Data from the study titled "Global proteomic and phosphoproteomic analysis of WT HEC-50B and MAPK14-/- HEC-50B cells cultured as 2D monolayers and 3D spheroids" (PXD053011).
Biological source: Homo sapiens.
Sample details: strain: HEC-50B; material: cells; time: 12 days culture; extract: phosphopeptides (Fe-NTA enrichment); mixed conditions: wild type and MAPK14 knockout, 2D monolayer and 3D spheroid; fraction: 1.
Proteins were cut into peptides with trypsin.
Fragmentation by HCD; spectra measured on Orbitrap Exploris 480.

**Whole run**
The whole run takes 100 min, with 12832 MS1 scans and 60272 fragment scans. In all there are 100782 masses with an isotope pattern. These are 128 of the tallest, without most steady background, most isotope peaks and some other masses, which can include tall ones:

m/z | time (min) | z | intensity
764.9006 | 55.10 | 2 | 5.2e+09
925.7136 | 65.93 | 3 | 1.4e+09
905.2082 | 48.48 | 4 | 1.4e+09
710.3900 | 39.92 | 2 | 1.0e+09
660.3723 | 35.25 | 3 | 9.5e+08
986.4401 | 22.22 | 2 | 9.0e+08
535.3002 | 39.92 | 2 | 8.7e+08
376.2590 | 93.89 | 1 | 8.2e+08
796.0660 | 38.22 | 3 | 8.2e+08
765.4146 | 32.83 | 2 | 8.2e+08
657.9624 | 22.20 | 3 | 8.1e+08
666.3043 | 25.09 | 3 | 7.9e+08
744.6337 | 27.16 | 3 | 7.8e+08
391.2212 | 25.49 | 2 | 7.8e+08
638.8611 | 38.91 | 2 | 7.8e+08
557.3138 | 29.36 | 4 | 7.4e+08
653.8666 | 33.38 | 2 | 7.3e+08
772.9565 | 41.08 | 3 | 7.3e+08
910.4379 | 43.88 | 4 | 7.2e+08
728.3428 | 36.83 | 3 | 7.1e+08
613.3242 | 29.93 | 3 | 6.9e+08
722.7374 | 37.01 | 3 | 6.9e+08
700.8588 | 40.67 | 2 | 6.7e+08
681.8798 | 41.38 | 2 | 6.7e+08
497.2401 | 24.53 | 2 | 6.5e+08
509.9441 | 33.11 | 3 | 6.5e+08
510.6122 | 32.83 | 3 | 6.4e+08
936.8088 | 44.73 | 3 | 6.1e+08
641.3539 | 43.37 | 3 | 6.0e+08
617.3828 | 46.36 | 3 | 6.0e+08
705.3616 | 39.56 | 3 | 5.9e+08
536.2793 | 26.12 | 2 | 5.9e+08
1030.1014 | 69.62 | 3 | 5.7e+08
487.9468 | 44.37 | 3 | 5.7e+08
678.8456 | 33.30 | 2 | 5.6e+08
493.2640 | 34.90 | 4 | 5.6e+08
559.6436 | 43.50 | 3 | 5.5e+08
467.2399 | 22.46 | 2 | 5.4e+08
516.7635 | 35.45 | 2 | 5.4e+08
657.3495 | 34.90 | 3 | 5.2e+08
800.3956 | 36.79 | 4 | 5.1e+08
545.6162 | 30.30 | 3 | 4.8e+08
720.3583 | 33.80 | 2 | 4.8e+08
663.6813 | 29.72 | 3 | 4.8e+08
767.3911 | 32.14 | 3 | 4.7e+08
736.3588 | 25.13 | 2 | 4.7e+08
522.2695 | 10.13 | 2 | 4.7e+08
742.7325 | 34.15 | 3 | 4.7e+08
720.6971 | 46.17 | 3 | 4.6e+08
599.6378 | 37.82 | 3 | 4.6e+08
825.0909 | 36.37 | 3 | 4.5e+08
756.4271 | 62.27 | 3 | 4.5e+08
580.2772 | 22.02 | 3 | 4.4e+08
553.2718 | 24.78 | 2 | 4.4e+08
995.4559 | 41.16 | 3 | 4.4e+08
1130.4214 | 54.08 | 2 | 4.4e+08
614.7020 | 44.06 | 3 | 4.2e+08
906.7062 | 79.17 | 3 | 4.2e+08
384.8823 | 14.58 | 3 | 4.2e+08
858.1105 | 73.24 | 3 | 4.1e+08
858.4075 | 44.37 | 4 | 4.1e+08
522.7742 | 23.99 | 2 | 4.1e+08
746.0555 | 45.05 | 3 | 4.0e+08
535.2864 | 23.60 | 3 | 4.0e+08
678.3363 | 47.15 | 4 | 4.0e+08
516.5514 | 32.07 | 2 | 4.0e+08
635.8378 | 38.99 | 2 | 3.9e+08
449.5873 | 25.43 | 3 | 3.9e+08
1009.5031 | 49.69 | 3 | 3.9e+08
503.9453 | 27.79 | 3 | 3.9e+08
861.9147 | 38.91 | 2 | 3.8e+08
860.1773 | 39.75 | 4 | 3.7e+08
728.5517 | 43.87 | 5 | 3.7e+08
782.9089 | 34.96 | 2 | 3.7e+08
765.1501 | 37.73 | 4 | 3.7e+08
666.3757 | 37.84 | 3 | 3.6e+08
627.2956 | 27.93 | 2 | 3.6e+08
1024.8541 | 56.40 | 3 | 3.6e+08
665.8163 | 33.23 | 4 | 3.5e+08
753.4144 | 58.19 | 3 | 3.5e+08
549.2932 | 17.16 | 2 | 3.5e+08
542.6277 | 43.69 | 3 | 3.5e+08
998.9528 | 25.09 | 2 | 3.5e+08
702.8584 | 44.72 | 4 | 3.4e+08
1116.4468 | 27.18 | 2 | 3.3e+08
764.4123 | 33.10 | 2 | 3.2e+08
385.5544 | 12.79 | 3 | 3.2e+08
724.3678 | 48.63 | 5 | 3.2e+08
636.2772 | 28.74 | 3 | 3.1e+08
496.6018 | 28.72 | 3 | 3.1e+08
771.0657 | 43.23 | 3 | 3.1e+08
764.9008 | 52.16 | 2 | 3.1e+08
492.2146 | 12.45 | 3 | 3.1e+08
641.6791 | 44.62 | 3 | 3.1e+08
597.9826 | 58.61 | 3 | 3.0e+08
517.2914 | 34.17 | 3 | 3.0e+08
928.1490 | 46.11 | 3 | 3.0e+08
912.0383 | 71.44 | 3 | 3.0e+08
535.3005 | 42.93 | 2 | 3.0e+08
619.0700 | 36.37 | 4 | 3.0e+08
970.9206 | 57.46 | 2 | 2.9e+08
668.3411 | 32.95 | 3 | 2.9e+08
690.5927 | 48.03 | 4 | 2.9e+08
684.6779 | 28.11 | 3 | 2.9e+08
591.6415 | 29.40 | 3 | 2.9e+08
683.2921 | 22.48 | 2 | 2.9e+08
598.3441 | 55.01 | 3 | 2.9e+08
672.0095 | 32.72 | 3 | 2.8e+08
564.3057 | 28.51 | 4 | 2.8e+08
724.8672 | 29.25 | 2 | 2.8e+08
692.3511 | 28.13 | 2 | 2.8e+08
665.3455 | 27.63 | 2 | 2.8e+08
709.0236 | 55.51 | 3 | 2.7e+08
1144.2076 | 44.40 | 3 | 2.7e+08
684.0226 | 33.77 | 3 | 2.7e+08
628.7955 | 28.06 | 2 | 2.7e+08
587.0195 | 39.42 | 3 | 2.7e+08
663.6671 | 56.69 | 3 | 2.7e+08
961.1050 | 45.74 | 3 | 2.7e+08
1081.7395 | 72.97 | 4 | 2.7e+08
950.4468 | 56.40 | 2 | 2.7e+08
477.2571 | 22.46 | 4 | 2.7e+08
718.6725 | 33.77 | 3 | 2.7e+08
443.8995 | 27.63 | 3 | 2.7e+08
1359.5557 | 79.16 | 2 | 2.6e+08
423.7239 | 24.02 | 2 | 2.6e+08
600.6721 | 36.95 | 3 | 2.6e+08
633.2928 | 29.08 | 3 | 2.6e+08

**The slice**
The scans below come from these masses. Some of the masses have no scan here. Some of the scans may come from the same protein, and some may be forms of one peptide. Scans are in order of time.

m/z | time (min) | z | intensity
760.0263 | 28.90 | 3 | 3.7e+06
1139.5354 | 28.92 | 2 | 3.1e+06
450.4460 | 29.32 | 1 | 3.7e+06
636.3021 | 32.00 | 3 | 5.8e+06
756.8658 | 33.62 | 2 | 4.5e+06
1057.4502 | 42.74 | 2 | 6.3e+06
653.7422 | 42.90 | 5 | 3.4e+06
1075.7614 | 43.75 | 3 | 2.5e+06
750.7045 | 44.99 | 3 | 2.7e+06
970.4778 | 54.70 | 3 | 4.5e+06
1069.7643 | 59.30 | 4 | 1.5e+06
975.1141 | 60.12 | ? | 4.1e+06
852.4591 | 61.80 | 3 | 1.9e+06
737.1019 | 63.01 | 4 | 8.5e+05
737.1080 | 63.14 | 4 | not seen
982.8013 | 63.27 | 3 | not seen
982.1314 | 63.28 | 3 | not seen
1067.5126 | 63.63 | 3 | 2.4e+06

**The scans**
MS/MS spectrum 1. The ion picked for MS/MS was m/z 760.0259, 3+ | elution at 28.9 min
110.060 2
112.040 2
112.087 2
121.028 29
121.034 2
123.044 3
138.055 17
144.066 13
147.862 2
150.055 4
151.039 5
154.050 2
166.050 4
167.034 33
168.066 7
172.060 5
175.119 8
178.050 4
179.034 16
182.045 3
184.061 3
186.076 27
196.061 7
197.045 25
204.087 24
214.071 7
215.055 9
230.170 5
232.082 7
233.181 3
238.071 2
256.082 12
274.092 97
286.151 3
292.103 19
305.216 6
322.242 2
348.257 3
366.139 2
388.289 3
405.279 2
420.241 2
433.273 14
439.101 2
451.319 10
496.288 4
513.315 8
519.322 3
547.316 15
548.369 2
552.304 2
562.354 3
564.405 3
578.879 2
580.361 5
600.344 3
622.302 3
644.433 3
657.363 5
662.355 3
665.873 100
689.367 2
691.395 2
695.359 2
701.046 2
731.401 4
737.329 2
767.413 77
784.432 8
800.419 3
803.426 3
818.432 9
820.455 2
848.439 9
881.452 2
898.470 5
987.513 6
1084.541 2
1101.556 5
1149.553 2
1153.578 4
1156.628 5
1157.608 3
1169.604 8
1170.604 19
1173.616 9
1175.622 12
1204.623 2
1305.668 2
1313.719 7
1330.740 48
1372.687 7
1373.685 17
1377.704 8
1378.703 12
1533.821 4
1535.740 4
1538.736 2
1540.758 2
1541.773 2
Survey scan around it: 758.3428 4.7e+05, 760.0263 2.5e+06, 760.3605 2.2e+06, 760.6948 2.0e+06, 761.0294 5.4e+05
Labelled peaks: {"175.119": "y(1)", "513.315": "y(4)", "600.344": "y(5)", "784.432": "y(7)", "898.470": "y(8)", "433.273": "b(1)", "547.316": "b(2)", "731.401": "b(4)", "818.432": "b(5)", "1156.628": "b(8)", "286.151": "y(2)-17", "496.288": "y(4)-17", "881.452": "y(8)-17", "800.419": "b(5)-18", "405.279": "a(1)", "519.322": "a(2)", "138.055": "oxonium HexNAc fragment", "144.066": "oxonium HexNAc fragment", "168.066": "oxonium HexNAc-2H2O", "186.076": "oxonium HexNAc-H2O", "204.087": "oxonium HexNAc", "274.092": "oxonium NeuAc-H2O", "292.103": "oxonium NeuAc", "366.139": "oxonium HexHexNAc", "665.873": "Y0^2", "1330.740": "Y0", "1533.821": "Y1", "112.087": "Imm-R-17", "305.216": "tag ion"}
Likeliest peptide: [TMTpro]-QNPSSPLQR plus O-linked sugar of composition HexNAc1Hex1NeuAc2 (+947.323 Da), site not determined (probable)
Source protein: Protein GOLM2 (GOLM2, Q6P4E1)

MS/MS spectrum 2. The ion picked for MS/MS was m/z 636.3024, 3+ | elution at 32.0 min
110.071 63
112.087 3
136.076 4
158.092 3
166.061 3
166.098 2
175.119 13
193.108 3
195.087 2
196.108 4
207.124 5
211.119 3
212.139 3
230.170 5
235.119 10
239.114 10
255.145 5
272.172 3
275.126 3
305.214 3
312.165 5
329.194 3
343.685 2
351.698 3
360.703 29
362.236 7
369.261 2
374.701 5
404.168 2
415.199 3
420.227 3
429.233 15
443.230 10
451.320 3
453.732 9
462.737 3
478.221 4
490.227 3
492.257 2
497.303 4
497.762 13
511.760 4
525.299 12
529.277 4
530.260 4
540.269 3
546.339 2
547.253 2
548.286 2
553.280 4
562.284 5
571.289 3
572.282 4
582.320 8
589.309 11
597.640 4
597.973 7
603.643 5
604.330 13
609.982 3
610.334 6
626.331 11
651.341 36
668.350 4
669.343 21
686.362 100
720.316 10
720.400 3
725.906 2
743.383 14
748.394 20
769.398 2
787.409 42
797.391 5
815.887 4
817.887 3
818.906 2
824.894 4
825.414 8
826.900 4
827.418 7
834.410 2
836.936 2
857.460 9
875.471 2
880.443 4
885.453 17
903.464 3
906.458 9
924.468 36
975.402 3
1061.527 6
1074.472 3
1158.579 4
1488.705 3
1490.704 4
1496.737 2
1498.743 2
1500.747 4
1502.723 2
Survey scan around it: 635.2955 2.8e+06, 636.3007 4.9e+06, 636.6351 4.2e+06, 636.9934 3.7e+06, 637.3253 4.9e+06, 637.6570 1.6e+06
Labelled peaks: {"175.119": "y(1)", "272.172": "y(2)", "329.194": "y(3)", "492.257": "y(4)", "589.309": "y(5)", "686.362": "y(6)", "343.685": "y(6)^2", "787.409": "y(7)", "924.468": "y(8)", "462.737": "y(8)^2", "1061.527": "y(9)", "1158.579": "y(10)", "362.236": "b(1)", "525.299": "b(2)", "582.320": "b(3)", "158.092": "y(1)-17", "255.145": "y(2)-17", "312.165": "y(3)-17", "572.282": "y(5)-17", "769.398": "y(7)-18", "906.458": "y(8)-18", "453.732": "y(8)-18^2", "651.341": "b(4)-98", "748.394": "b(5)-98", "885.453": "b(6)-98", "443.230": "b(6)-98^2", "511.760": "b(7)-98^2", "562.284": "b(8)-98^2", "497.303": "a(2)", "603.643": "parent-98^3", "207.124": "int. PH-28", "211.119": "int. HT-28", "235.119": "int. PH", "239.114": "int. HT", "275.126": "int. HH", "415.199": "int. PPYG", "110.071": "Imm-H", "112.087": "Imm-R-17", "136.076": "Imm-Y", "305.214": "tag ion"}
Likeliest peptide: [TMTpro]-GYGS[Phospho]PHHTPPYGPR (secure)
Source protein: M-phase-specific PLK1-interacting protein (MPLKIP, Q8TAP9)

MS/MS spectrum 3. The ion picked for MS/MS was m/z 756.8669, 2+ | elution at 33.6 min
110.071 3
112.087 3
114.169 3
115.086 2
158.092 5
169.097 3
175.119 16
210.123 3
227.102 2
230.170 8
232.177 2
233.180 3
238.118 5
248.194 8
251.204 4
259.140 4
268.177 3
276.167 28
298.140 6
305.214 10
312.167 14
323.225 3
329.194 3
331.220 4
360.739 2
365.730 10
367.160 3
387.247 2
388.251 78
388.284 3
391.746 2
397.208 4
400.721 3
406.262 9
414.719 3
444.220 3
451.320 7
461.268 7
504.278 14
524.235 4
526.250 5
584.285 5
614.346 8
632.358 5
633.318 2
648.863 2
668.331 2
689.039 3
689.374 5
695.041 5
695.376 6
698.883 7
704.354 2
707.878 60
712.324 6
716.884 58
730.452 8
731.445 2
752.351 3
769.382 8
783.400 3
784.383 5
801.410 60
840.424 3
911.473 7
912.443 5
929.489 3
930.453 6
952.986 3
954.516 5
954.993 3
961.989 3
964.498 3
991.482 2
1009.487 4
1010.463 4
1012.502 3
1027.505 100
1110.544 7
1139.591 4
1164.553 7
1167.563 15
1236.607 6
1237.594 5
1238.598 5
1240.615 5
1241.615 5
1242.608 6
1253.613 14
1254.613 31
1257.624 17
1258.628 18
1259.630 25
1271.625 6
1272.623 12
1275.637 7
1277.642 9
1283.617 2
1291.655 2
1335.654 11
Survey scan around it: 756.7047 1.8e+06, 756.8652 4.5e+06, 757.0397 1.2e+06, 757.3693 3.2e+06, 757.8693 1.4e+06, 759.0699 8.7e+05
Labelled peaks: {"175.119": "y(1)", "276.167": "y(2)", "504.278": "y(4)", "633.318": "y(5)", "704.354": "y(6)", "801.410": "y(7)", "930.453": "y(8)", "1027.505": "y(9)", "712.324": "b(3)", "158.092": "y(1)-17", "259.140": "y(2)-17", "783.400": "y(7)-18", "784.383": "y(7)-17", "912.443": "y(8)-18", "1009.487": "y(9)-18", "614.346": "b(3)-98", "911.473": "b(6)-98", "1139.591": "b(8)-98", "707.878": "parent-98^2", "298.140": "int. EPA", "397.208": "int. PAEV", "524.235": "int. PEPAE", "526.250": "int. PAEVE", "112.087": "Imm-R-17", "305.214": "tag ion"}
Likeliest peptide: [TMTpro]-T[Phospho]PEPAEVETR (secure)
Source protein: Nuclear receptor-binding protein (NRBP1, Q9UHY1)

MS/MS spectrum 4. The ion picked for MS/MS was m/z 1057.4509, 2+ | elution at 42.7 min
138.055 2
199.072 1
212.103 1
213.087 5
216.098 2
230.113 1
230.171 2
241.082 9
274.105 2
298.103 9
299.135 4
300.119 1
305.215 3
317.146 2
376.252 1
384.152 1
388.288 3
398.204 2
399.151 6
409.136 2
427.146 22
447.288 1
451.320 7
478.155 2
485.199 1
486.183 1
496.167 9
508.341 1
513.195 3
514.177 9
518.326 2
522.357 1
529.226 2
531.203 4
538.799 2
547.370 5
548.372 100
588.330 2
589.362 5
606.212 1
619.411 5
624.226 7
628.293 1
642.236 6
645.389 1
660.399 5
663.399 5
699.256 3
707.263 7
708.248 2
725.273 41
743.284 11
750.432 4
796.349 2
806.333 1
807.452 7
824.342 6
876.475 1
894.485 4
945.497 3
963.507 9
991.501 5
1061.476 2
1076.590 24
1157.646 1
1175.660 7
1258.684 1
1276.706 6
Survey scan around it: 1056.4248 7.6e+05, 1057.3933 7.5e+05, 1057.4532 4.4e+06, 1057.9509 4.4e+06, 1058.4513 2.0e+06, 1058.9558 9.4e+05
Labelled peaks: {"451.320": "y(1)", "548.372": "y(2)", "663.399": "y(3)", "750.432": "y(4)", "807.452": "y(5)", "894.485": "y(6)", "1061.476": "y(7)", "645.389": "y(3)-18", "876.475": "y(6)-18", "963.507": "y(7)-98", "1076.590": "y(8)-98", "538.799": "y(8)-98^2", "1175.660": "y(9)-98", "588.330": "y(9)-98^2", "1276.706": "y(10)-98", "241.082": "b(2)-98", "298.103": "b(3)-98", "427.146": "b(4)-98", "514.177": "b(5)-98", "642.236": "b(6)-98", "743.284": "b(7)-98", "212.103": "int. QT-18", "213.087": "int. DP", "216.098": "int. SQ", "230.113": "int. QT", "274.105": "int. GES", "299.135": "int. SQT-18", "300.119": "int. SDP", "317.146": "int. SQT", "305.215": "tag ion"}
Likeliest peptide: [Acetyl]-S[Phospho]EGESQTVLS[Phospho]SGSDPK[TMTpro] (probable)
Source protein: Nuclear receptor-binding protein (NRBP1, Q9UHY1)

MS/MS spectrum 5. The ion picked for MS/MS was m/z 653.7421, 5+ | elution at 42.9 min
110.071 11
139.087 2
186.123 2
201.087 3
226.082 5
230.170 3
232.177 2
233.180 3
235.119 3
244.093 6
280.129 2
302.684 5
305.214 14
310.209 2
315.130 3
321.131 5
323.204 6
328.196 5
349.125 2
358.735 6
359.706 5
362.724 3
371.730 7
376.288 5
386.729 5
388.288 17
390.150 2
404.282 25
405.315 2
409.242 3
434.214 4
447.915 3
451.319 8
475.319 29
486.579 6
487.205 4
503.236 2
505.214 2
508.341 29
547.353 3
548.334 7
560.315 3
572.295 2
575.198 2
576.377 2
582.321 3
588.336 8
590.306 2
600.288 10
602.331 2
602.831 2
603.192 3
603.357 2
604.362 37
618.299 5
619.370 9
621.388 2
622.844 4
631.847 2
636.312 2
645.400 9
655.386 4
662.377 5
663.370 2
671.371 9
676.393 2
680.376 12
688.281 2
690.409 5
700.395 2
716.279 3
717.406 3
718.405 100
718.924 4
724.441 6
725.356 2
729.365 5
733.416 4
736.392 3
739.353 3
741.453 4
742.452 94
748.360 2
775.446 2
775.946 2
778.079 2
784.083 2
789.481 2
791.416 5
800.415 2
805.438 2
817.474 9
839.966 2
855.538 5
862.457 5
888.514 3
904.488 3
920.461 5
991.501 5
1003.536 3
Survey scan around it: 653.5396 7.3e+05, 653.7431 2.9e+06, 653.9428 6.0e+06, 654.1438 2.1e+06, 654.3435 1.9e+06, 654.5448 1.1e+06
Labelled peaks: {"451.319": "y(1)", "508.341": "y(2)", "645.400": "y(3)", "323.204": "y(3)^2", "742.452": "y(4)", "371.730": "y(4)^2", "855.538": "y(5)", "729.365": "y(10)^2", "486.579": "y(10)^3", "404.282": "b(1)", "475.319": "b(2)", "604.362": "b(3)", "718.405": "b(4)", "817.474": "b(5)", "888.514": "b(6)", "1003.536": "b(7)", "775.446": "b(9)^2", "839.966": "b(10)^2", "904.488": "b(11)^2", "724.441": "y(4)-18", "588.336": "y(8)-98^2", "631.847": "y(9)-98^2", "680.376": "y(10)-98^2", "700.395": "b(4)-18", "376.288": "a(1)", "690.409": "a(4)", "789.481": "a(5)", "201.087": "int. AE", "226.082": "int. EN-18", "235.119": "int. PH", "244.093": "int. EN", "315.130": "int. AEN", "547.353": "int. K[TMTpro]N", "548.334": "int. DK[TMTpro]", "603.192": "int. PSS[Phospho]NH", "619.370": "int. ADK[TMTpro]", "662.377": "int. DK[TMTpro]N", "676.393": "int. K[TMTpro]NE", "716.279": "int. PSS[Phospho]NHI", "733.416": "int. ADK[TMTpro]N", "791.416": "int. DK[TMTpro]NE", "805.438": "int. K[TMTpro]NEE", "110.071": "Imm-H", "305.214": "tag ion", "775.946": "b(9)^2 iso1"}
Likeliest peptide: [TMTpro]-VAENVADK[TMTpro]NEEPSS[Phospho]NHIPHGK[TMTpro] (favoured) or [TMTpro]-VAENVADK[TMTpro]NEEPS[Phospho]SNHIPHGK[TMTpro] (outside chance)
Localization is not certain.
Source protein: Protein GOLM2 (GOLM2, Q6P4E1)

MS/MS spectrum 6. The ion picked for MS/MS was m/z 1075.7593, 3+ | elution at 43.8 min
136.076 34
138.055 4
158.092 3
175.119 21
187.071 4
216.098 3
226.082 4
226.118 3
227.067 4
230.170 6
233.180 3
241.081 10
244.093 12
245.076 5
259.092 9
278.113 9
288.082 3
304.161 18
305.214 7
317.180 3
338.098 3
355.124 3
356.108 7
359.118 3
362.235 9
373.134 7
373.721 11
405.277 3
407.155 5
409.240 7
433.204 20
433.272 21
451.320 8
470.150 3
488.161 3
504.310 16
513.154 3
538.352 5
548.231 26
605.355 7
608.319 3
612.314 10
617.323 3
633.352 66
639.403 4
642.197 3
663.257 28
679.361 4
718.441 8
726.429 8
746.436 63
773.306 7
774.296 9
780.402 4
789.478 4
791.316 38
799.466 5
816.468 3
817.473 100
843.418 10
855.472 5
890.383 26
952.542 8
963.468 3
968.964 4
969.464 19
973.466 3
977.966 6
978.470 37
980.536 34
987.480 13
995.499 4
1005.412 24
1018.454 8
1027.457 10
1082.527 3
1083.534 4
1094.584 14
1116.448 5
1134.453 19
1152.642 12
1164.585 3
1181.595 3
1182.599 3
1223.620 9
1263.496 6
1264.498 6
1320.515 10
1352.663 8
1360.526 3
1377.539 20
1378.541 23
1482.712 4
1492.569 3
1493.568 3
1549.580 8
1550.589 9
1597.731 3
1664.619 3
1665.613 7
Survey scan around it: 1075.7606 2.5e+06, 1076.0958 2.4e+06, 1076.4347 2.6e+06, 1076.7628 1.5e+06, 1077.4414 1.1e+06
Labelled peaks: {"175.119": "y(1)", "304.161": "y(2)", "433.204": "y(3)", "548.231": "y(4)", "663.257": "y(5)", "791.316": "y(6)", "890.383": "y(7)", "1005.412": "y(8)", "1134.453": "y(9)", "1263.496": "y(10)", "1320.515": "y(11)", "1377.539": "y(12)", "1492.569": "y(13)", "1549.580": "y(14)", "1664.619": "y(15)", "433.272": "b(1)", "504.310": "b(2)", "633.352": "b(3)", "746.436": "b(4)", "817.473": "b(5)", "158.092": "y(1)-17", "773.306": "y(6)-18", "774.296": "y(6)-17", "1116.448": "y(9)-18", "799.466": "b(5)-18", "405.277": "a(1)", "605.355": "a(3)", "718.441": "a(4)", "789.478": "a(5)", "187.071": "int. GE", "216.098": "int. NE-28", "226.082": "int. NE-18", "227.067": "int. ED-18", "241.081": "int. EE-18", "244.093": "int. NE", "245.076": "int. ED", "259.092": "int. EE", "288.082": "int. DGD", "355.124": "int. NEE-18", "359.118": "int. QDD", "373.134": "int. NEE", "488.161": "int. QDDE", "136.076": "Imm-Y", "305.214": "tag ion", "1264.498": "y(10) iso1", "1378.541": "y(12) iso1", "1493.568": "y(13) iso1", "1550.589": "y(14) iso1", "1665.613": "y(15) iso1"}
Likeliest peptide: [TMTpro]-QAELAY[Phospho]NEEEDGDGGEEDVQDDEER (probable)
Source protein: Protein GOLM2 (GOLM2, Q6P4E1)

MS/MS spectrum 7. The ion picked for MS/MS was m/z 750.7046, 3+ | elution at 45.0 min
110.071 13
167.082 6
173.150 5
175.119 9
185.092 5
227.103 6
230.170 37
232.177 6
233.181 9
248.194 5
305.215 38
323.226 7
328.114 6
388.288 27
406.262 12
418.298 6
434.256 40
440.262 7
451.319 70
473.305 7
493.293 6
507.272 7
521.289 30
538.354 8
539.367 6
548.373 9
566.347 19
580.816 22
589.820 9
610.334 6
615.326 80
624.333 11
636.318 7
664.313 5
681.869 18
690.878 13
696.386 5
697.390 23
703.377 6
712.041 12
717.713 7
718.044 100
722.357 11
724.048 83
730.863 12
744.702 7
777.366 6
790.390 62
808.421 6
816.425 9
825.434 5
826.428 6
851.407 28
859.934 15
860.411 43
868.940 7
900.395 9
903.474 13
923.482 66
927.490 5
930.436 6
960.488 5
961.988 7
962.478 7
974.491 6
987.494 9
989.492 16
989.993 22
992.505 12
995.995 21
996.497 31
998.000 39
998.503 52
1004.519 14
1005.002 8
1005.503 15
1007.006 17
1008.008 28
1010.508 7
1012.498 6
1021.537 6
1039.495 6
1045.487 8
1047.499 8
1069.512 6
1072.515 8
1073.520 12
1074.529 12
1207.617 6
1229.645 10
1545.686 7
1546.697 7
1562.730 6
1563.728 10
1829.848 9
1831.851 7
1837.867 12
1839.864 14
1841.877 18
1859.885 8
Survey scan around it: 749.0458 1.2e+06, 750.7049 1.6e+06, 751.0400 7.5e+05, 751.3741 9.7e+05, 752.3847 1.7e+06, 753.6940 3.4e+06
Labelled peaks: {"451.319": "y(1)", "566.347": "y(2)", "697.390": "y(3)", "826.428": "y(4)", "923.482": "y(5)", "730.863": "y(9)^2", "434.256": "b(1)", "521.289": "b(2)", "790.390": "b(5)", "903.474": "b(6)", "1004.519": "b(7)", "580.816": "b(8)^2", "664.313": "b(9)^2", "777.366": "b(11)^2", "900.395": "b(13)^2", "808.421": "y(4)-18", "992.505": "y(6)-98", "681.869": "y(9)-98^2", "816.425": "y(12)-98^2", "859.934": "y(13)-98^2", "1229.645": "b(9)-98", "615.326": "b(9)-98^2", "851.407": "b(13)-98^2", "406.262": "a(1)", "493.293": "a(2)", "718.044": "parent-98^3", "744.702": "parent-18^3", "167.082": "int. SP-18", "185.092": "int. SP", "227.103": "int. PE", "305.215": "tag ion"}
Likeliest peptide: [TMTpro]-ESPGDLTRS[Phospho]PEMDK[TMTpro] (secure)
Source protein: Zinc finger ZZ-type and EF-hand domain-containing protein 1 (ZZEF1, O43149)

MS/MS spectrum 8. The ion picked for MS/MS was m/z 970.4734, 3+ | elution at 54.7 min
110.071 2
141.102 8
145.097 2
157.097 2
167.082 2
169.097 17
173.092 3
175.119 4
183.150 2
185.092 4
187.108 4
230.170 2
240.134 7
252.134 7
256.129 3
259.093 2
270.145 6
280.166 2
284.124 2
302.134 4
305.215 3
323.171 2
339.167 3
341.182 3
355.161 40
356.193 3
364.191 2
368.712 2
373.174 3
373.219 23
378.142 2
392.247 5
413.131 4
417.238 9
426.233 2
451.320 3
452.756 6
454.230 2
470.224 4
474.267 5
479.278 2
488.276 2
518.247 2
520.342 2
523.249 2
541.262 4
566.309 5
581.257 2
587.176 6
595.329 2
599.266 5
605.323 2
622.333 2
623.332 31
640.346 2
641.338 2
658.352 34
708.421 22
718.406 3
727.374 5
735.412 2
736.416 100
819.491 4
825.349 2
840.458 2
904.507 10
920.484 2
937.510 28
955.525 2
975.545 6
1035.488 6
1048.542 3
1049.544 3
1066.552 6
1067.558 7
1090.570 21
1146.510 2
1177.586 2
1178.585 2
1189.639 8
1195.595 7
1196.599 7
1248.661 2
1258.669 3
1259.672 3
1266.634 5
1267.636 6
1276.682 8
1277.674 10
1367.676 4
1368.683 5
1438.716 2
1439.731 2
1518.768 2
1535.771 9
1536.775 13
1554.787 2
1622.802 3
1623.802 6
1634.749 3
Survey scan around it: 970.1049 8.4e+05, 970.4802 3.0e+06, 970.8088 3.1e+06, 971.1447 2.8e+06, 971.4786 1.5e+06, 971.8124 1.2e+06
Labelled peaks: {"175.119": "y(1)", "373.219": "y(3)", "474.267": "y(4)", "658.352": "y(6)", "825.349": "y(7)", "1035.488": "y(9)", "518.247": "y(9)^2", "392.247": "b(1)", "479.278": "b(2)", "566.309": "b(3)", "623.332": "b(4)", "736.416": "b(5)", "904.507": "b(7)", "975.545": "b(8)", "1090.570": "b(9)", "1189.639": "b(10)", "356.193": "y(3)-17", "640.346": "y(6)-18", "727.374": "y(7)-98", "364.191": "y(7)-98^2", "840.458": "y(8)-98", "937.510": "y(9)-98", "1066.552": "y(10)-98", "1146.510": "y(10)-18", "1195.595": "y(11)-98", "1266.634": "y(12)-98", "1367.676": "y(13)-98", "1438.716": "y(14)-98", "1535.771": "y(15)-98", "1622.802": "y(16)-98", "605.323": "b(4)-18", "718.406": "b(5)-18", "1258.669": "b(11)-18", "708.421": "a(5)", "141.102": "int. PA-28", "145.097": "int. AT-28", "157.097": "int. SP-28", "167.082": "int. SP-18", "169.097": "int. PA", "173.092": "int. AT", "185.092": "int. SP", "187.108": "int. VS", "240.134": "int. PAA", "252.134": "int. PAT-18", "256.129": "int. SPA", "259.093": "int. EE", "270.145": "int. PAT", "284.124": "int. DVS-18", "302.134": "int. DVS", "341.182": "int. PATA", "355.161": "int. PAAD", "373.174": "int. ADVS", "378.142": "int. PLS[Phospho]", "454.230": "int. PAADV", "470.224": "int. PATAE", "541.262": "int. PAADVS", "599.266": "int. PATAEE", "305.215": "tag ion", "1067.558": "y(10)-98 iso1", "1196.599": "y(11)-98 iso1", "1259.672": "b(11)-18 iso1", "1267.636": "y(12)-98 iso1", "1368.683": "y(13)-98 iso1", "1439.731": "y(14)-98 iso1", "1536.775": "y(15)-98 iso1"}
Likeliest peptide: [TMTpro]-SSSGLPAADVSPATAEEPLS[Phospho]PSTPTR (secure)
Source protein: Zinc finger ZZ-type and EF-hand domain-containing protein 1 (ZZEF1, O43149)

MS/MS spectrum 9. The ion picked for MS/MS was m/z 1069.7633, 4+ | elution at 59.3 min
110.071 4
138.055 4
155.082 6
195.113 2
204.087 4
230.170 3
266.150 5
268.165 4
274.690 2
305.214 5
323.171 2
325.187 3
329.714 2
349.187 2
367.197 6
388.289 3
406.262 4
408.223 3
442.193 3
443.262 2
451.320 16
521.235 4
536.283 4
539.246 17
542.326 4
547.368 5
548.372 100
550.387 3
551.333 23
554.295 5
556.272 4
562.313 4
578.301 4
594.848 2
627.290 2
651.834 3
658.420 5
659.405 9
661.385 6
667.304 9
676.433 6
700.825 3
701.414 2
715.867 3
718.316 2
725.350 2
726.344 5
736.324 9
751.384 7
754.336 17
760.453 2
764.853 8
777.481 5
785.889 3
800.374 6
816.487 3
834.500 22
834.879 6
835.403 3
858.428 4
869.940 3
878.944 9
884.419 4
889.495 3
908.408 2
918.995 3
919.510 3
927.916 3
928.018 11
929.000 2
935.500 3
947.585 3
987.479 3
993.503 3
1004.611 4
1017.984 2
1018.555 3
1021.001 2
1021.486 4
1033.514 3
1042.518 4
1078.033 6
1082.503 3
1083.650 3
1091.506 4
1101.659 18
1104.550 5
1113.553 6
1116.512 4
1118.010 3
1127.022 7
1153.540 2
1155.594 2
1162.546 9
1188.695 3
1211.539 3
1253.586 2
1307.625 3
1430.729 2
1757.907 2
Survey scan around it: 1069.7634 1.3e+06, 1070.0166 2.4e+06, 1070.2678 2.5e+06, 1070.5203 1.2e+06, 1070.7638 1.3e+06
Labelled peaks: {"451.320": "y(1)", "548.372": "y(2)", "274.690": "y(2)^2", "676.433": "y(3)", "777.481": "y(4)", "834.500": "y(5)", "947.585": "y(6)", "1004.611": "y(7)", "1101.659": "y(8)", "551.333": "y(8)^2", "1188.695": "y(9)", "594.848": "y(9)^2", "406.262": "b(1)", "858.428": "b(5)", "987.479": "b(6)", "1116.512": "b(7)", "627.290": "b(8)^2", "700.825": "b(9)^2", "764.853": "b(10)^2", "800.374": "b(11)^2", "1211.539": "b(19)^2", "658.420": "y(3)-18", "659.405": "y(3)-17", "816.487": "y(5)-18", "1083.650": "y(8)-18", "542.326": "y(8)-18^2", "918.995": "y(16)-18^2", "562.313": "b(3)-98", "661.385": "b(4)-98", "760.453": "b(5)-98", "889.495": "b(6)-98", "1155.594": "b(8)-98", "578.301": "b(8)-98^2", "651.834": "b(9)-98^2", "1430.729": "b(10)-98", "715.867": "b(10)-98^2", "751.384": "b(11)-98^2", "834.879": "b(12)-98^2", "884.419": "b(13)-98^2", "1091.506": "b(17)-98^2", "1127.022": "b(18)-98^2", "1162.546": "b(19)-98^2", "155.082": "int. PG", "195.113": "int. PP", "266.150": "int. APP", "268.165": "int. PGL", "325.187": "int. PGLG", "367.197": "int. PPAT", "442.193": "int. PATGD", "539.246": "int. PPATGD", "554.295": "int. PGLGTQ", "110.071": "Imm-H", "305.214": "tag ion"}
Likeliest peptide: [TMTpro]-TSS[Phospho]VVEEHFQAS[Phospho]VSPTEAAPPATGDQSPGLGTQPK[TMTpro] (uncertain) or [TMTpro]-TS[Phospho]SVVEEHFQAS[Phospho]VSPTEAAPPATGDQSPGLGTQPK[TMTpro] (outside chance) or [TMTpro]-TSS[Phospho]VVEEHFQASVS[Phospho]PTEAAPPATGDQSPGLGTQPK[TMTpro] (outside chance) or [TMTpro]-TS[Phospho]SVVEEHFQASVS[Phospho]PTEAAPPATGDQSPGLGTQPK[TMTpro] (outside chance)
Localization is not certain.
Source protein: Zinc finger ZZ-type and EF-hand domain-containing protein 1 (ZZEF1, O43149)

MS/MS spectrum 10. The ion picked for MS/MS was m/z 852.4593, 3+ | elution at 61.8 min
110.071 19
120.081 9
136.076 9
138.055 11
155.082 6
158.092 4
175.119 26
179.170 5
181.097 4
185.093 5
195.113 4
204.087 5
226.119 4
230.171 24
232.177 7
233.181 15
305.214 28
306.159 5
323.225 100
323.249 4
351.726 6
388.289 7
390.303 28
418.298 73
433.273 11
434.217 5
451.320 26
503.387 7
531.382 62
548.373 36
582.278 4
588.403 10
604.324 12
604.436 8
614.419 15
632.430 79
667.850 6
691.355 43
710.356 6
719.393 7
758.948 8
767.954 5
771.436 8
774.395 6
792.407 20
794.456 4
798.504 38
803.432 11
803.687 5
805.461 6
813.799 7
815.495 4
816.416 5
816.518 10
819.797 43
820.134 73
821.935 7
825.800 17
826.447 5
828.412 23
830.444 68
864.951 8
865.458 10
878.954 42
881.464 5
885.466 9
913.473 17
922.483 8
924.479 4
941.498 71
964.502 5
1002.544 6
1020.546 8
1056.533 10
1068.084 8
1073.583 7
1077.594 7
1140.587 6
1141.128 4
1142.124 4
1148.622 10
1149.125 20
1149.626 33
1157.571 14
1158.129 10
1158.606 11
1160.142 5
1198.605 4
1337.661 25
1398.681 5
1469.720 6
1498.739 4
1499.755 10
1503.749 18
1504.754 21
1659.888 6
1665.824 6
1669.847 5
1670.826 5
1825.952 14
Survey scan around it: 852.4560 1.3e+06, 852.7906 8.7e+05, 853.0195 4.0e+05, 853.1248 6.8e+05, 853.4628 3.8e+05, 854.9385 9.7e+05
Labelled peaks: none
Likeliest peptide: no peptide assigned

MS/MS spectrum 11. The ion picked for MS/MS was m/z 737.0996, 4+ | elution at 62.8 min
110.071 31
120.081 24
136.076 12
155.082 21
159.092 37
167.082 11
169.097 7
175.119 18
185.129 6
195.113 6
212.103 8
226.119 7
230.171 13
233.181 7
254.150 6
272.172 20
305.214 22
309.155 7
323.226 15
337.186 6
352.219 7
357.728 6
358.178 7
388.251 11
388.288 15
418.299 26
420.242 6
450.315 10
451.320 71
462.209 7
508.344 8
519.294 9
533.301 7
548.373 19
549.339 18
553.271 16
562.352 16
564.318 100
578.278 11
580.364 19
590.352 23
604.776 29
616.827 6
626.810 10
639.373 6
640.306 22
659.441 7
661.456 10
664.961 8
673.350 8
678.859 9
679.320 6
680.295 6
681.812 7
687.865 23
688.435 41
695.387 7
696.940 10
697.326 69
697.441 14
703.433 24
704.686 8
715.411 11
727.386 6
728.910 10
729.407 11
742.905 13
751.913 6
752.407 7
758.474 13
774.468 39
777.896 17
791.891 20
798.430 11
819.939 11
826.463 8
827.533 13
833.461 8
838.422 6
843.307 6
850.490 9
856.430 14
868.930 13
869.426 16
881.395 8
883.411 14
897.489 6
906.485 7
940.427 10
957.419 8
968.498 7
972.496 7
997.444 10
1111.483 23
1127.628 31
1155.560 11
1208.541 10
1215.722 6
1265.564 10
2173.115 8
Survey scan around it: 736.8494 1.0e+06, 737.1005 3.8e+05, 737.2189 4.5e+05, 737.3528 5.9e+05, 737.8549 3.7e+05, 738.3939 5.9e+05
Labelled peaks: {"175.119": "y(1)", "553.271": "y(5)", "640.306": "y(6)", "697.326": "y(7)", "883.411": "y(8)", "940.427": "y(9)", "997.444": "y(10)", "1111.483": "y(12)", "1208.541": "y(13)", "604.776": "y(13)^2", "1265.564": "y(14)", "681.812": "y(15)^2", "850.490": "b(4)", "791.891": "b(10)^2", "868.930": "b(12)^2", "679.320": "y(7)-18", "680.295": "y(7)-17", "462.209": "y(9)-17^2", "833.461": "b(4)-17", "1127.628": "b(7)-98", "564.318": "b(7)-98^2", "742.905": "b(10)-98^2", "819.939": "b(12)-98^2", "212.103": "int. GPG", "309.155": "int. PGPG", "358.178": "int. PPY", "120.081": "Imm-F", "136.076": "Imm-Y", "159.092": "Imm-W", "305.214": "tag ion", "869.426": "b(12)^2 iso1"}
Likeliest peptide: [TMTpro]-QNFRPPT[Phospho]PPYPGPGGGGWGSGSSFR isolated at M+1 (secure)
Source protein: M-phase-specific PLK1-interacting protein (MPLKIP, Q8TAP9)

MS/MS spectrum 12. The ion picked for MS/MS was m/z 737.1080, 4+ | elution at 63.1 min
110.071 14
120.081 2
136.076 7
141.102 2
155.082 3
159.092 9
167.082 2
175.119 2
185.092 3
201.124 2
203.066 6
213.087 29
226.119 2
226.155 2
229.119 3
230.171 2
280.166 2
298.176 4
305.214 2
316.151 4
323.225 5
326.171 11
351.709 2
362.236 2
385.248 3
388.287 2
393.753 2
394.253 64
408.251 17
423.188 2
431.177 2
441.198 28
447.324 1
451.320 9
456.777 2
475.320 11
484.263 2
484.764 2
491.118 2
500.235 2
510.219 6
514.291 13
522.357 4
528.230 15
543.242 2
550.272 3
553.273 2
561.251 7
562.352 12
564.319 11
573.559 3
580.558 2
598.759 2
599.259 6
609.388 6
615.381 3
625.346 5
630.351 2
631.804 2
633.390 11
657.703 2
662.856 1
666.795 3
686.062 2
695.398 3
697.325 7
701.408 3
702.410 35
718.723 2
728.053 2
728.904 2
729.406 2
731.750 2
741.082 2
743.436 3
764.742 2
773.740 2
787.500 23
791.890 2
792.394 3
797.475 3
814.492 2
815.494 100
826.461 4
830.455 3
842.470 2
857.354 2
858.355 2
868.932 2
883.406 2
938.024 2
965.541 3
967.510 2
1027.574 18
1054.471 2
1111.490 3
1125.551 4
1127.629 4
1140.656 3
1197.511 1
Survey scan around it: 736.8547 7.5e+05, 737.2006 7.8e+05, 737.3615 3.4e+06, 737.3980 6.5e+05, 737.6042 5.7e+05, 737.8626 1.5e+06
Labelled peaks: {"175.119": "y(1)", "553.273": "y(5)", "697.325": "y(7)", "883.406": "y(8)", "1054.471": "y(11)", "1111.490": "y(12)", "791.890": "b(10)^2", "868.932": "b(12)^2", "1027.574": "b(6)-17", "514.291": "b(6)-17^2", "1127.629": "b(7)-98", "564.319": "b(7)-98^2", "120.081": "Imm-F", "136.076": "Imm-Y", "159.092": "Imm-W", "305.214": "tag ion", "792.394": "b(10)^2 iso1"}
Likeliest peptide: [TMTpro]-QNFRPPT[Phospho]PPYPGPGGGGWGSGSSFR isolated at M+1 (uncertain) or [TMTpro]-QNFRPPTPPY[Phospho]PGPGGGGWGSGSSFR isolated at M+1 (outside chance)
Localization is not certain.
Source protein: M-phase-specific PLK1-interacting protein (MPLKIP, Q8TAP9), if the peptide is right

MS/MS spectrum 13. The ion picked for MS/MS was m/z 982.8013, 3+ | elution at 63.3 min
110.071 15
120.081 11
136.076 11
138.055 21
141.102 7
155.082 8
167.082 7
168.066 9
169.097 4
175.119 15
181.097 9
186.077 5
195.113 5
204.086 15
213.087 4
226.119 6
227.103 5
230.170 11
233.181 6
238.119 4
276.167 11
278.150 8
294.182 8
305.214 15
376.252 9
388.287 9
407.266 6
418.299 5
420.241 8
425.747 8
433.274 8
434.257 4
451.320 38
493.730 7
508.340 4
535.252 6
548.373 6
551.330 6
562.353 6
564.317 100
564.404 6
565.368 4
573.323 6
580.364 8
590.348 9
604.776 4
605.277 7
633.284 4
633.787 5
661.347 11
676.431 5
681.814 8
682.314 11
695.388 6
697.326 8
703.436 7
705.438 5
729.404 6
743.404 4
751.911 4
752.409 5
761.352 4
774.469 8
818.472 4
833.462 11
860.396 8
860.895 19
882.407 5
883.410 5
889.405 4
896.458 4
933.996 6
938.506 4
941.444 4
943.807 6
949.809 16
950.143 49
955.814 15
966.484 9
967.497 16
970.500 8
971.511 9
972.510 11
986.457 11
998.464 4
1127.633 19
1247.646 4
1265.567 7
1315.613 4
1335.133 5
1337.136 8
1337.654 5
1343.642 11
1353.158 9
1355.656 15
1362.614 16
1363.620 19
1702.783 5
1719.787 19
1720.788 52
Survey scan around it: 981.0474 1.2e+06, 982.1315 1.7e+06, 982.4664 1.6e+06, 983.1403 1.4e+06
Labelled peaks: {"175.119": "y(1)", "697.326": "y(7)", "883.410": "y(8)", "604.776": "y(13)^2", "1265.567": "y(14)", "633.284": "y(14)^2", "1362.614": "y(15)", "681.814": "y(15)^2", "1719.787": "y(18)", "860.396": "y(18)^2", "433.274": "b(1)", "425.747": "b(4)^2", "833.462": "b(4)-17", "1127.633": "b(7)-98", "564.317": "b(7)-98^2", "120.081": "Imm-F", "136.076": "Imm-Y", "305.214": "tag ion", "605.277": "y(13)^2 iso1", "633.787": "y(14)^2 iso1", "682.314": "y(15)^2 iso1", "860.895": "y(18)^2 iso1", "1363.620": "y(15) iso1", "1720.788": "y(18) iso1"}
Likeliest peptide: [TMTpro]-QNFRPPT[Phospho]PPYPGPGGGGWGSGSSFR isolated at M+2 (probable)
Source protein: M-phase-specific PLK1-interacting protein (MPLKIP, Q8TAP9)

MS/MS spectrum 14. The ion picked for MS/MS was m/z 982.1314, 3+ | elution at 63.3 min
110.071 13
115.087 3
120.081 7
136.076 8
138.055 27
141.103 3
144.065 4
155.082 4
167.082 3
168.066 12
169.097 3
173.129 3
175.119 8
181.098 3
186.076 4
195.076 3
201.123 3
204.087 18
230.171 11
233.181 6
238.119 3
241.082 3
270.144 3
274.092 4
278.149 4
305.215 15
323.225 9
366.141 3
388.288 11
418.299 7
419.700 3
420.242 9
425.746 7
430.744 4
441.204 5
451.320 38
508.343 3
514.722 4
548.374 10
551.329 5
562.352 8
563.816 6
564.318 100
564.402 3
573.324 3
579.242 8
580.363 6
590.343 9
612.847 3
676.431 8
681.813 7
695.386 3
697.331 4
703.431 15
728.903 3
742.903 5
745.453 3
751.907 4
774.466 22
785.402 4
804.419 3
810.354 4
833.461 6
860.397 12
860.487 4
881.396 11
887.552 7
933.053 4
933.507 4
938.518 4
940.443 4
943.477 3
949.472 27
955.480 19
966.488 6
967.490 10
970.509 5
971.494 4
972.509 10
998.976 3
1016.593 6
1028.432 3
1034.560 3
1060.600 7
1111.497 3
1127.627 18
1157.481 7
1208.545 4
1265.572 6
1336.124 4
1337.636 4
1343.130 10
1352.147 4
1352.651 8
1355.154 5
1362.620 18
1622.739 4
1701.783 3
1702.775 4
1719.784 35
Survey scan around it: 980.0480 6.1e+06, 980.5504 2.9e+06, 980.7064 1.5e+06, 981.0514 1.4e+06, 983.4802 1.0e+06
Labelled peaks: {"175.119": "y(1)", "697.331": "y(7)", "1111.497": "y(12)", "1208.545": "y(13)", "1265.572": "y(14)", "1362.620": "y(15)", "681.813": "y(15)^2", "1622.739": "y(17)", "1719.784": "y(18)", "860.397": "y(18)^2", "425.746": "b(4)^2", "1701.783": "y(18)-18", "1702.775": "y(18)-17", "998.976": "y(21)-98^2", "833.461": "b(4)-17", "1127.627": "b(7)-98", "564.318": "b(7)-98^2", "612.847": "b(8)-98^2", "742.903": "b(10)-98^2", "949.472": "parent-98^3", "120.081": "Imm-F", "136.076": "Imm-Y", "305.215": "tag ion"}
Likeliest peptide: [TMTpro]-QNFRPPT[Phospho]PPYPGPGGGGWGSGSSFR (probable)
Source protein: M-phase-specific PLK1-interacting protein (MPLKIP, Q8TAP9)

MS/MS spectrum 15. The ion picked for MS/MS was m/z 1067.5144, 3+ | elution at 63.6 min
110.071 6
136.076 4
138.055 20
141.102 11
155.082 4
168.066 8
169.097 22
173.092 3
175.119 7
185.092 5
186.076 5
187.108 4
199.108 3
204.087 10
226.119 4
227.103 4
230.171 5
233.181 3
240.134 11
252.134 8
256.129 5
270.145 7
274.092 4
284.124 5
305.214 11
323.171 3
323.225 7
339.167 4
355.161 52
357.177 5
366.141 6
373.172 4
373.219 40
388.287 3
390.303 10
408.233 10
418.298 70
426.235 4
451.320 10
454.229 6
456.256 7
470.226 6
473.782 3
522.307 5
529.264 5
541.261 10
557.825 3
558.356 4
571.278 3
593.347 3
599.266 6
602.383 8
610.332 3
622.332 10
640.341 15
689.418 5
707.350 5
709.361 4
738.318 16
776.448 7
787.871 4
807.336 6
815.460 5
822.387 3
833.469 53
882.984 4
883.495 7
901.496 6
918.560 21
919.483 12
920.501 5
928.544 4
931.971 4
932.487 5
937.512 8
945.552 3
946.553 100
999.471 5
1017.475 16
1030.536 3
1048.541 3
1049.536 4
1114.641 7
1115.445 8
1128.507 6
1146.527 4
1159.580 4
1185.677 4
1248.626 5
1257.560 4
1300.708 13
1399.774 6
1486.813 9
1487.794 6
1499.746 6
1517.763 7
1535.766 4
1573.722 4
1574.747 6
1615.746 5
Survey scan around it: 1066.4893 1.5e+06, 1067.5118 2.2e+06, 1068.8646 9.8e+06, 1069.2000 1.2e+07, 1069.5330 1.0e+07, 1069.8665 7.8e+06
Labelled peaks: {"175.119": "y(1)", "373.219": "y(3)", "738.318": "y(6)", "1115.445": "y(9)", "418.298": "b(1)", "602.383": "b(3)", "689.418": "b(4)", "776.448": "b(5)", "833.469": "b(6)", "946.553": "b(7)", "1114.641": "b(9)", "1185.677": "b(10)", "1300.708": "b(11)", "1399.774": "b(12)", "1486.813": "b(13)", "456.256": "y(4)-98", "640.341": "y(6)-98", "807.336": "y(7)-98", "1017.475": "y(9)-98", "1146.527": "y(10)-98", "1615.746": "y(15)-98", "815.460": "b(6)-18", "928.544": "b(7)-18", "390.303": "a(1)", "918.560": "a(7)", "141.102": "int. PA-28", "155.082": "int. AT-18", "169.097": "int. PA", "173.092": "int. AT", "185.092": "int. PS", "187.108": "int. VS", "199.108": "int. PT", "227.103": "int. EP", "240.134": "int. PAA", "252.134": "int. PAT-18", "256.129": "int. SPA", "270.145": "int. PAT", "355.161": "int. PAAD", "357.177": "int. AADV", "373.172": "int. ADVS", "454.229": "int. PAADV", "470.226": "int. PATAE", "529.264": "int. PSSSGL", "541.261": "int. PAADVS", "599.266": "int. PATAEE", "305.214": "tag ion"}
Likeliest peptide: [TMTpro]-LPSSSGLPAADVSPATAEEPLS[Phospho]PST[Phospho]PTR isolated at M+1 (probable)
Source protein: Zinc finger ZZ-type and EF-hand domain-containing protein 1 (ZZEF1, O43149)

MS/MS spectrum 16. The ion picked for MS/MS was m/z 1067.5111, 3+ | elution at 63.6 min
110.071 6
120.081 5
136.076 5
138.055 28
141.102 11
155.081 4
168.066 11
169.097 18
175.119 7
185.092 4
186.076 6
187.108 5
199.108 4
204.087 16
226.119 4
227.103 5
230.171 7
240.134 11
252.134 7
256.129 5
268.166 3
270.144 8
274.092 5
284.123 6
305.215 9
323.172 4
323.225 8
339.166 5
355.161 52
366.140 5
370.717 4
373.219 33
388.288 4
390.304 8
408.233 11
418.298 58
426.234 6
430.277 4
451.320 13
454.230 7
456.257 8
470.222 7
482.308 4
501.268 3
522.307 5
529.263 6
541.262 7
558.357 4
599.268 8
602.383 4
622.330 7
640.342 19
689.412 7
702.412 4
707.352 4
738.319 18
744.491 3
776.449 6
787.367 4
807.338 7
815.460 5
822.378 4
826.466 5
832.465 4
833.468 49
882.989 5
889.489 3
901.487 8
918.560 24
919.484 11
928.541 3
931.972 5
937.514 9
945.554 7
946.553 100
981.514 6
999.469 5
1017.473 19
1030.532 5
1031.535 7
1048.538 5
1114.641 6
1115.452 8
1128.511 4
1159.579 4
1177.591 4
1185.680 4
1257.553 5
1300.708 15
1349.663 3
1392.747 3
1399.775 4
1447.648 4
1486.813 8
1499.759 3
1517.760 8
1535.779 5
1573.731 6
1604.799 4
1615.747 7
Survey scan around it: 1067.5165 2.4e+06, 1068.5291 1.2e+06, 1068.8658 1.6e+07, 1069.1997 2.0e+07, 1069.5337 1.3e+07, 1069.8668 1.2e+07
Labelled peaks: {"175.119": "y(1)", "373.219": "y(3)", "738.319": "y(6)", "1115.452": "y(9)", "418.298": "b(1)", "602.383": "b(3)", "689.412": "b(4)", "776.449": "b(5)", "833.468": "b(6)", "946.553": "b(7)", "1114.641": "b(9)", "1185.680": "b(10)", "1300.708": "b(11)", "1399.775": "b(12)", "1486.813": "b(13)", "456.257": "y(4)-98", "640.342": "y(6)-98", "807.338": "y(7)-98", "1017.473": "y(9)-98", "1447.648": "y(13)-98", "1615.747": "y(15)-98", "815.460": "b(6)-18", "928.541": "b(7)-18", "390.304": "a(1)", "918.560": "a(7)", "141.102": "int. PA-28", "169.097": "int. PA", "185.092": "int. PS", "187.108": "int. VS", "199.108": "int. PT", "227.103": "int. EP", "240.134": "int. PAA", "252.134": "int. PAT-18", "256.129": "int. SPA", "268.166": "int. GLP", "270.144": "int. PAT", "355.161": "int. PAAD", "454.230": "int. PAADV", "470.222": "int. PATAE", "529.263": "int. PSSSGL", "541.262": "int. PAADVS", "599.268": "int. PATAEE", "305.215": "tag ion"}
Likeliest peptide: [TMTpro]-LPSSSGLPAADVSPATAEEPLS[Phospho]PST[Phospho]PTR isolated at M+1 (probable)
Source protein: Zinc finger ZZ-type and EF-hand domain-containing protein 1 (ZZEF1, O43149)

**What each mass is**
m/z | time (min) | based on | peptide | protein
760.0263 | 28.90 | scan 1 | [TMTpro]-QNPSSPLQR with O-linked sugar of composition HexNAc1Hex1NeuAc2 (+947.323 Da); the site is not settled | GOLM2
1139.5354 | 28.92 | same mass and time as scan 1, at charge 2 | [TMTpro]-QNPSSPLQR + O-linked sugar of composition HexNAc1Hex1NeuAc2 (+947.323 Da) (site open) | GOLM2
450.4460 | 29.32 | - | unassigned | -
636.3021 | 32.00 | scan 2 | [TMTpro]-GYGS[Phospho]PHHTPPYGPR | MPLKIP
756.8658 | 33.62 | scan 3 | [TMTpro]-T[Phospho]PEPAEVETR | NRBP1
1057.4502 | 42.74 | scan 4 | [Acetyl]-S[Phospho]EGESQTVLS[Phospho]SGSDPK[TMTpro] | NRBP1
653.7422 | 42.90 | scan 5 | [TMTpro]-VAENVADK[TMTpro]NEEPSS[Phospho]NHIPHGK[TMTpro] (site uncertain) | GOLM2
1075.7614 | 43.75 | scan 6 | [TMTpro]-QAELAY[Phospho]NEEEDGDGGEEDVQDDEER | GOLM2
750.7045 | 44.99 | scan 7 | [TMTpro]-ESPGDLTRS[Phospho]PEMDK[TMTpro] | ZZEF1
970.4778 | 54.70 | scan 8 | [TMTpro]-SSSGLPAADVSPATAEEPLS[Phospho]PSTPTR | ZZEF1
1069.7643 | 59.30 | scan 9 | [TMTpro]-TSS[Phospho]VVEEHFQAS[Phospho]VSPTEAAPPATGDQSPGLGTQPK[TMTpro] (site uncertain) | ZZEF1
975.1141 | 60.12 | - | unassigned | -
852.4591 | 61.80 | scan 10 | unassigned | -
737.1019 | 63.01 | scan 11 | [TMTpro]-QNFRPPT[Phospho]PPYPGPGGGGWGSGSSFR isolated at M+1 | MPLKIP
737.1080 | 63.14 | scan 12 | [TMTpro]-QNFRPPT[Phospho]PPYPGPGGGGWGSGSSFR isolated at M+1 (uncertain) | MPLKIP, if the peptide is right
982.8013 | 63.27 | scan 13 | [TMTpro]-QNFRPPT[Phospho]PPYPGPGGGGWGSGSSFR isolated at M+2 | MPLKIP
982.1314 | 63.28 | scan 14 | [TMTpro]-QNFRPPT[Phospho]PPYPGPGGGGWGSGSSFR | MPLKIP
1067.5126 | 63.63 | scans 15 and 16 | [TMTpro]-LPSSSGLPAADVSPATAEEPLS[Phospho]PST[Phospho]PTR isolated at M+1 | ZZEF1

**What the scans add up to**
- Scans 1, 5 and 6: 3 peptides of Protein GOLM2 (GOLM2, Q6P4E1). These scans cover residues 220-240, 315-323 and 394-418 of its 436 residues.
- Scans 2, 11, 13 and 14: 2 peptides of M-phase-specific PLK1-interacting protein (MPLKIP, Q8TAP9). These scans cover residues 4-28 and 44-57 of its 179 residues. Scan 12 may belong here too.
- Scans 3 and 4: 2 peptides of Nuclear receptor-binding protein (NRBP1, Q9UHY1). These scans cover residues 2-17 and 433-442 of its 535 residues.
- Scans 7, 8, 9, 15 and 16: 4 peptides of Zinc finger ZZ-type and EF-hand domain-containing protein 1 (ZZEF1, O43149). These scans cover residues 232-245 and 1462-1524 of its 2961 residues.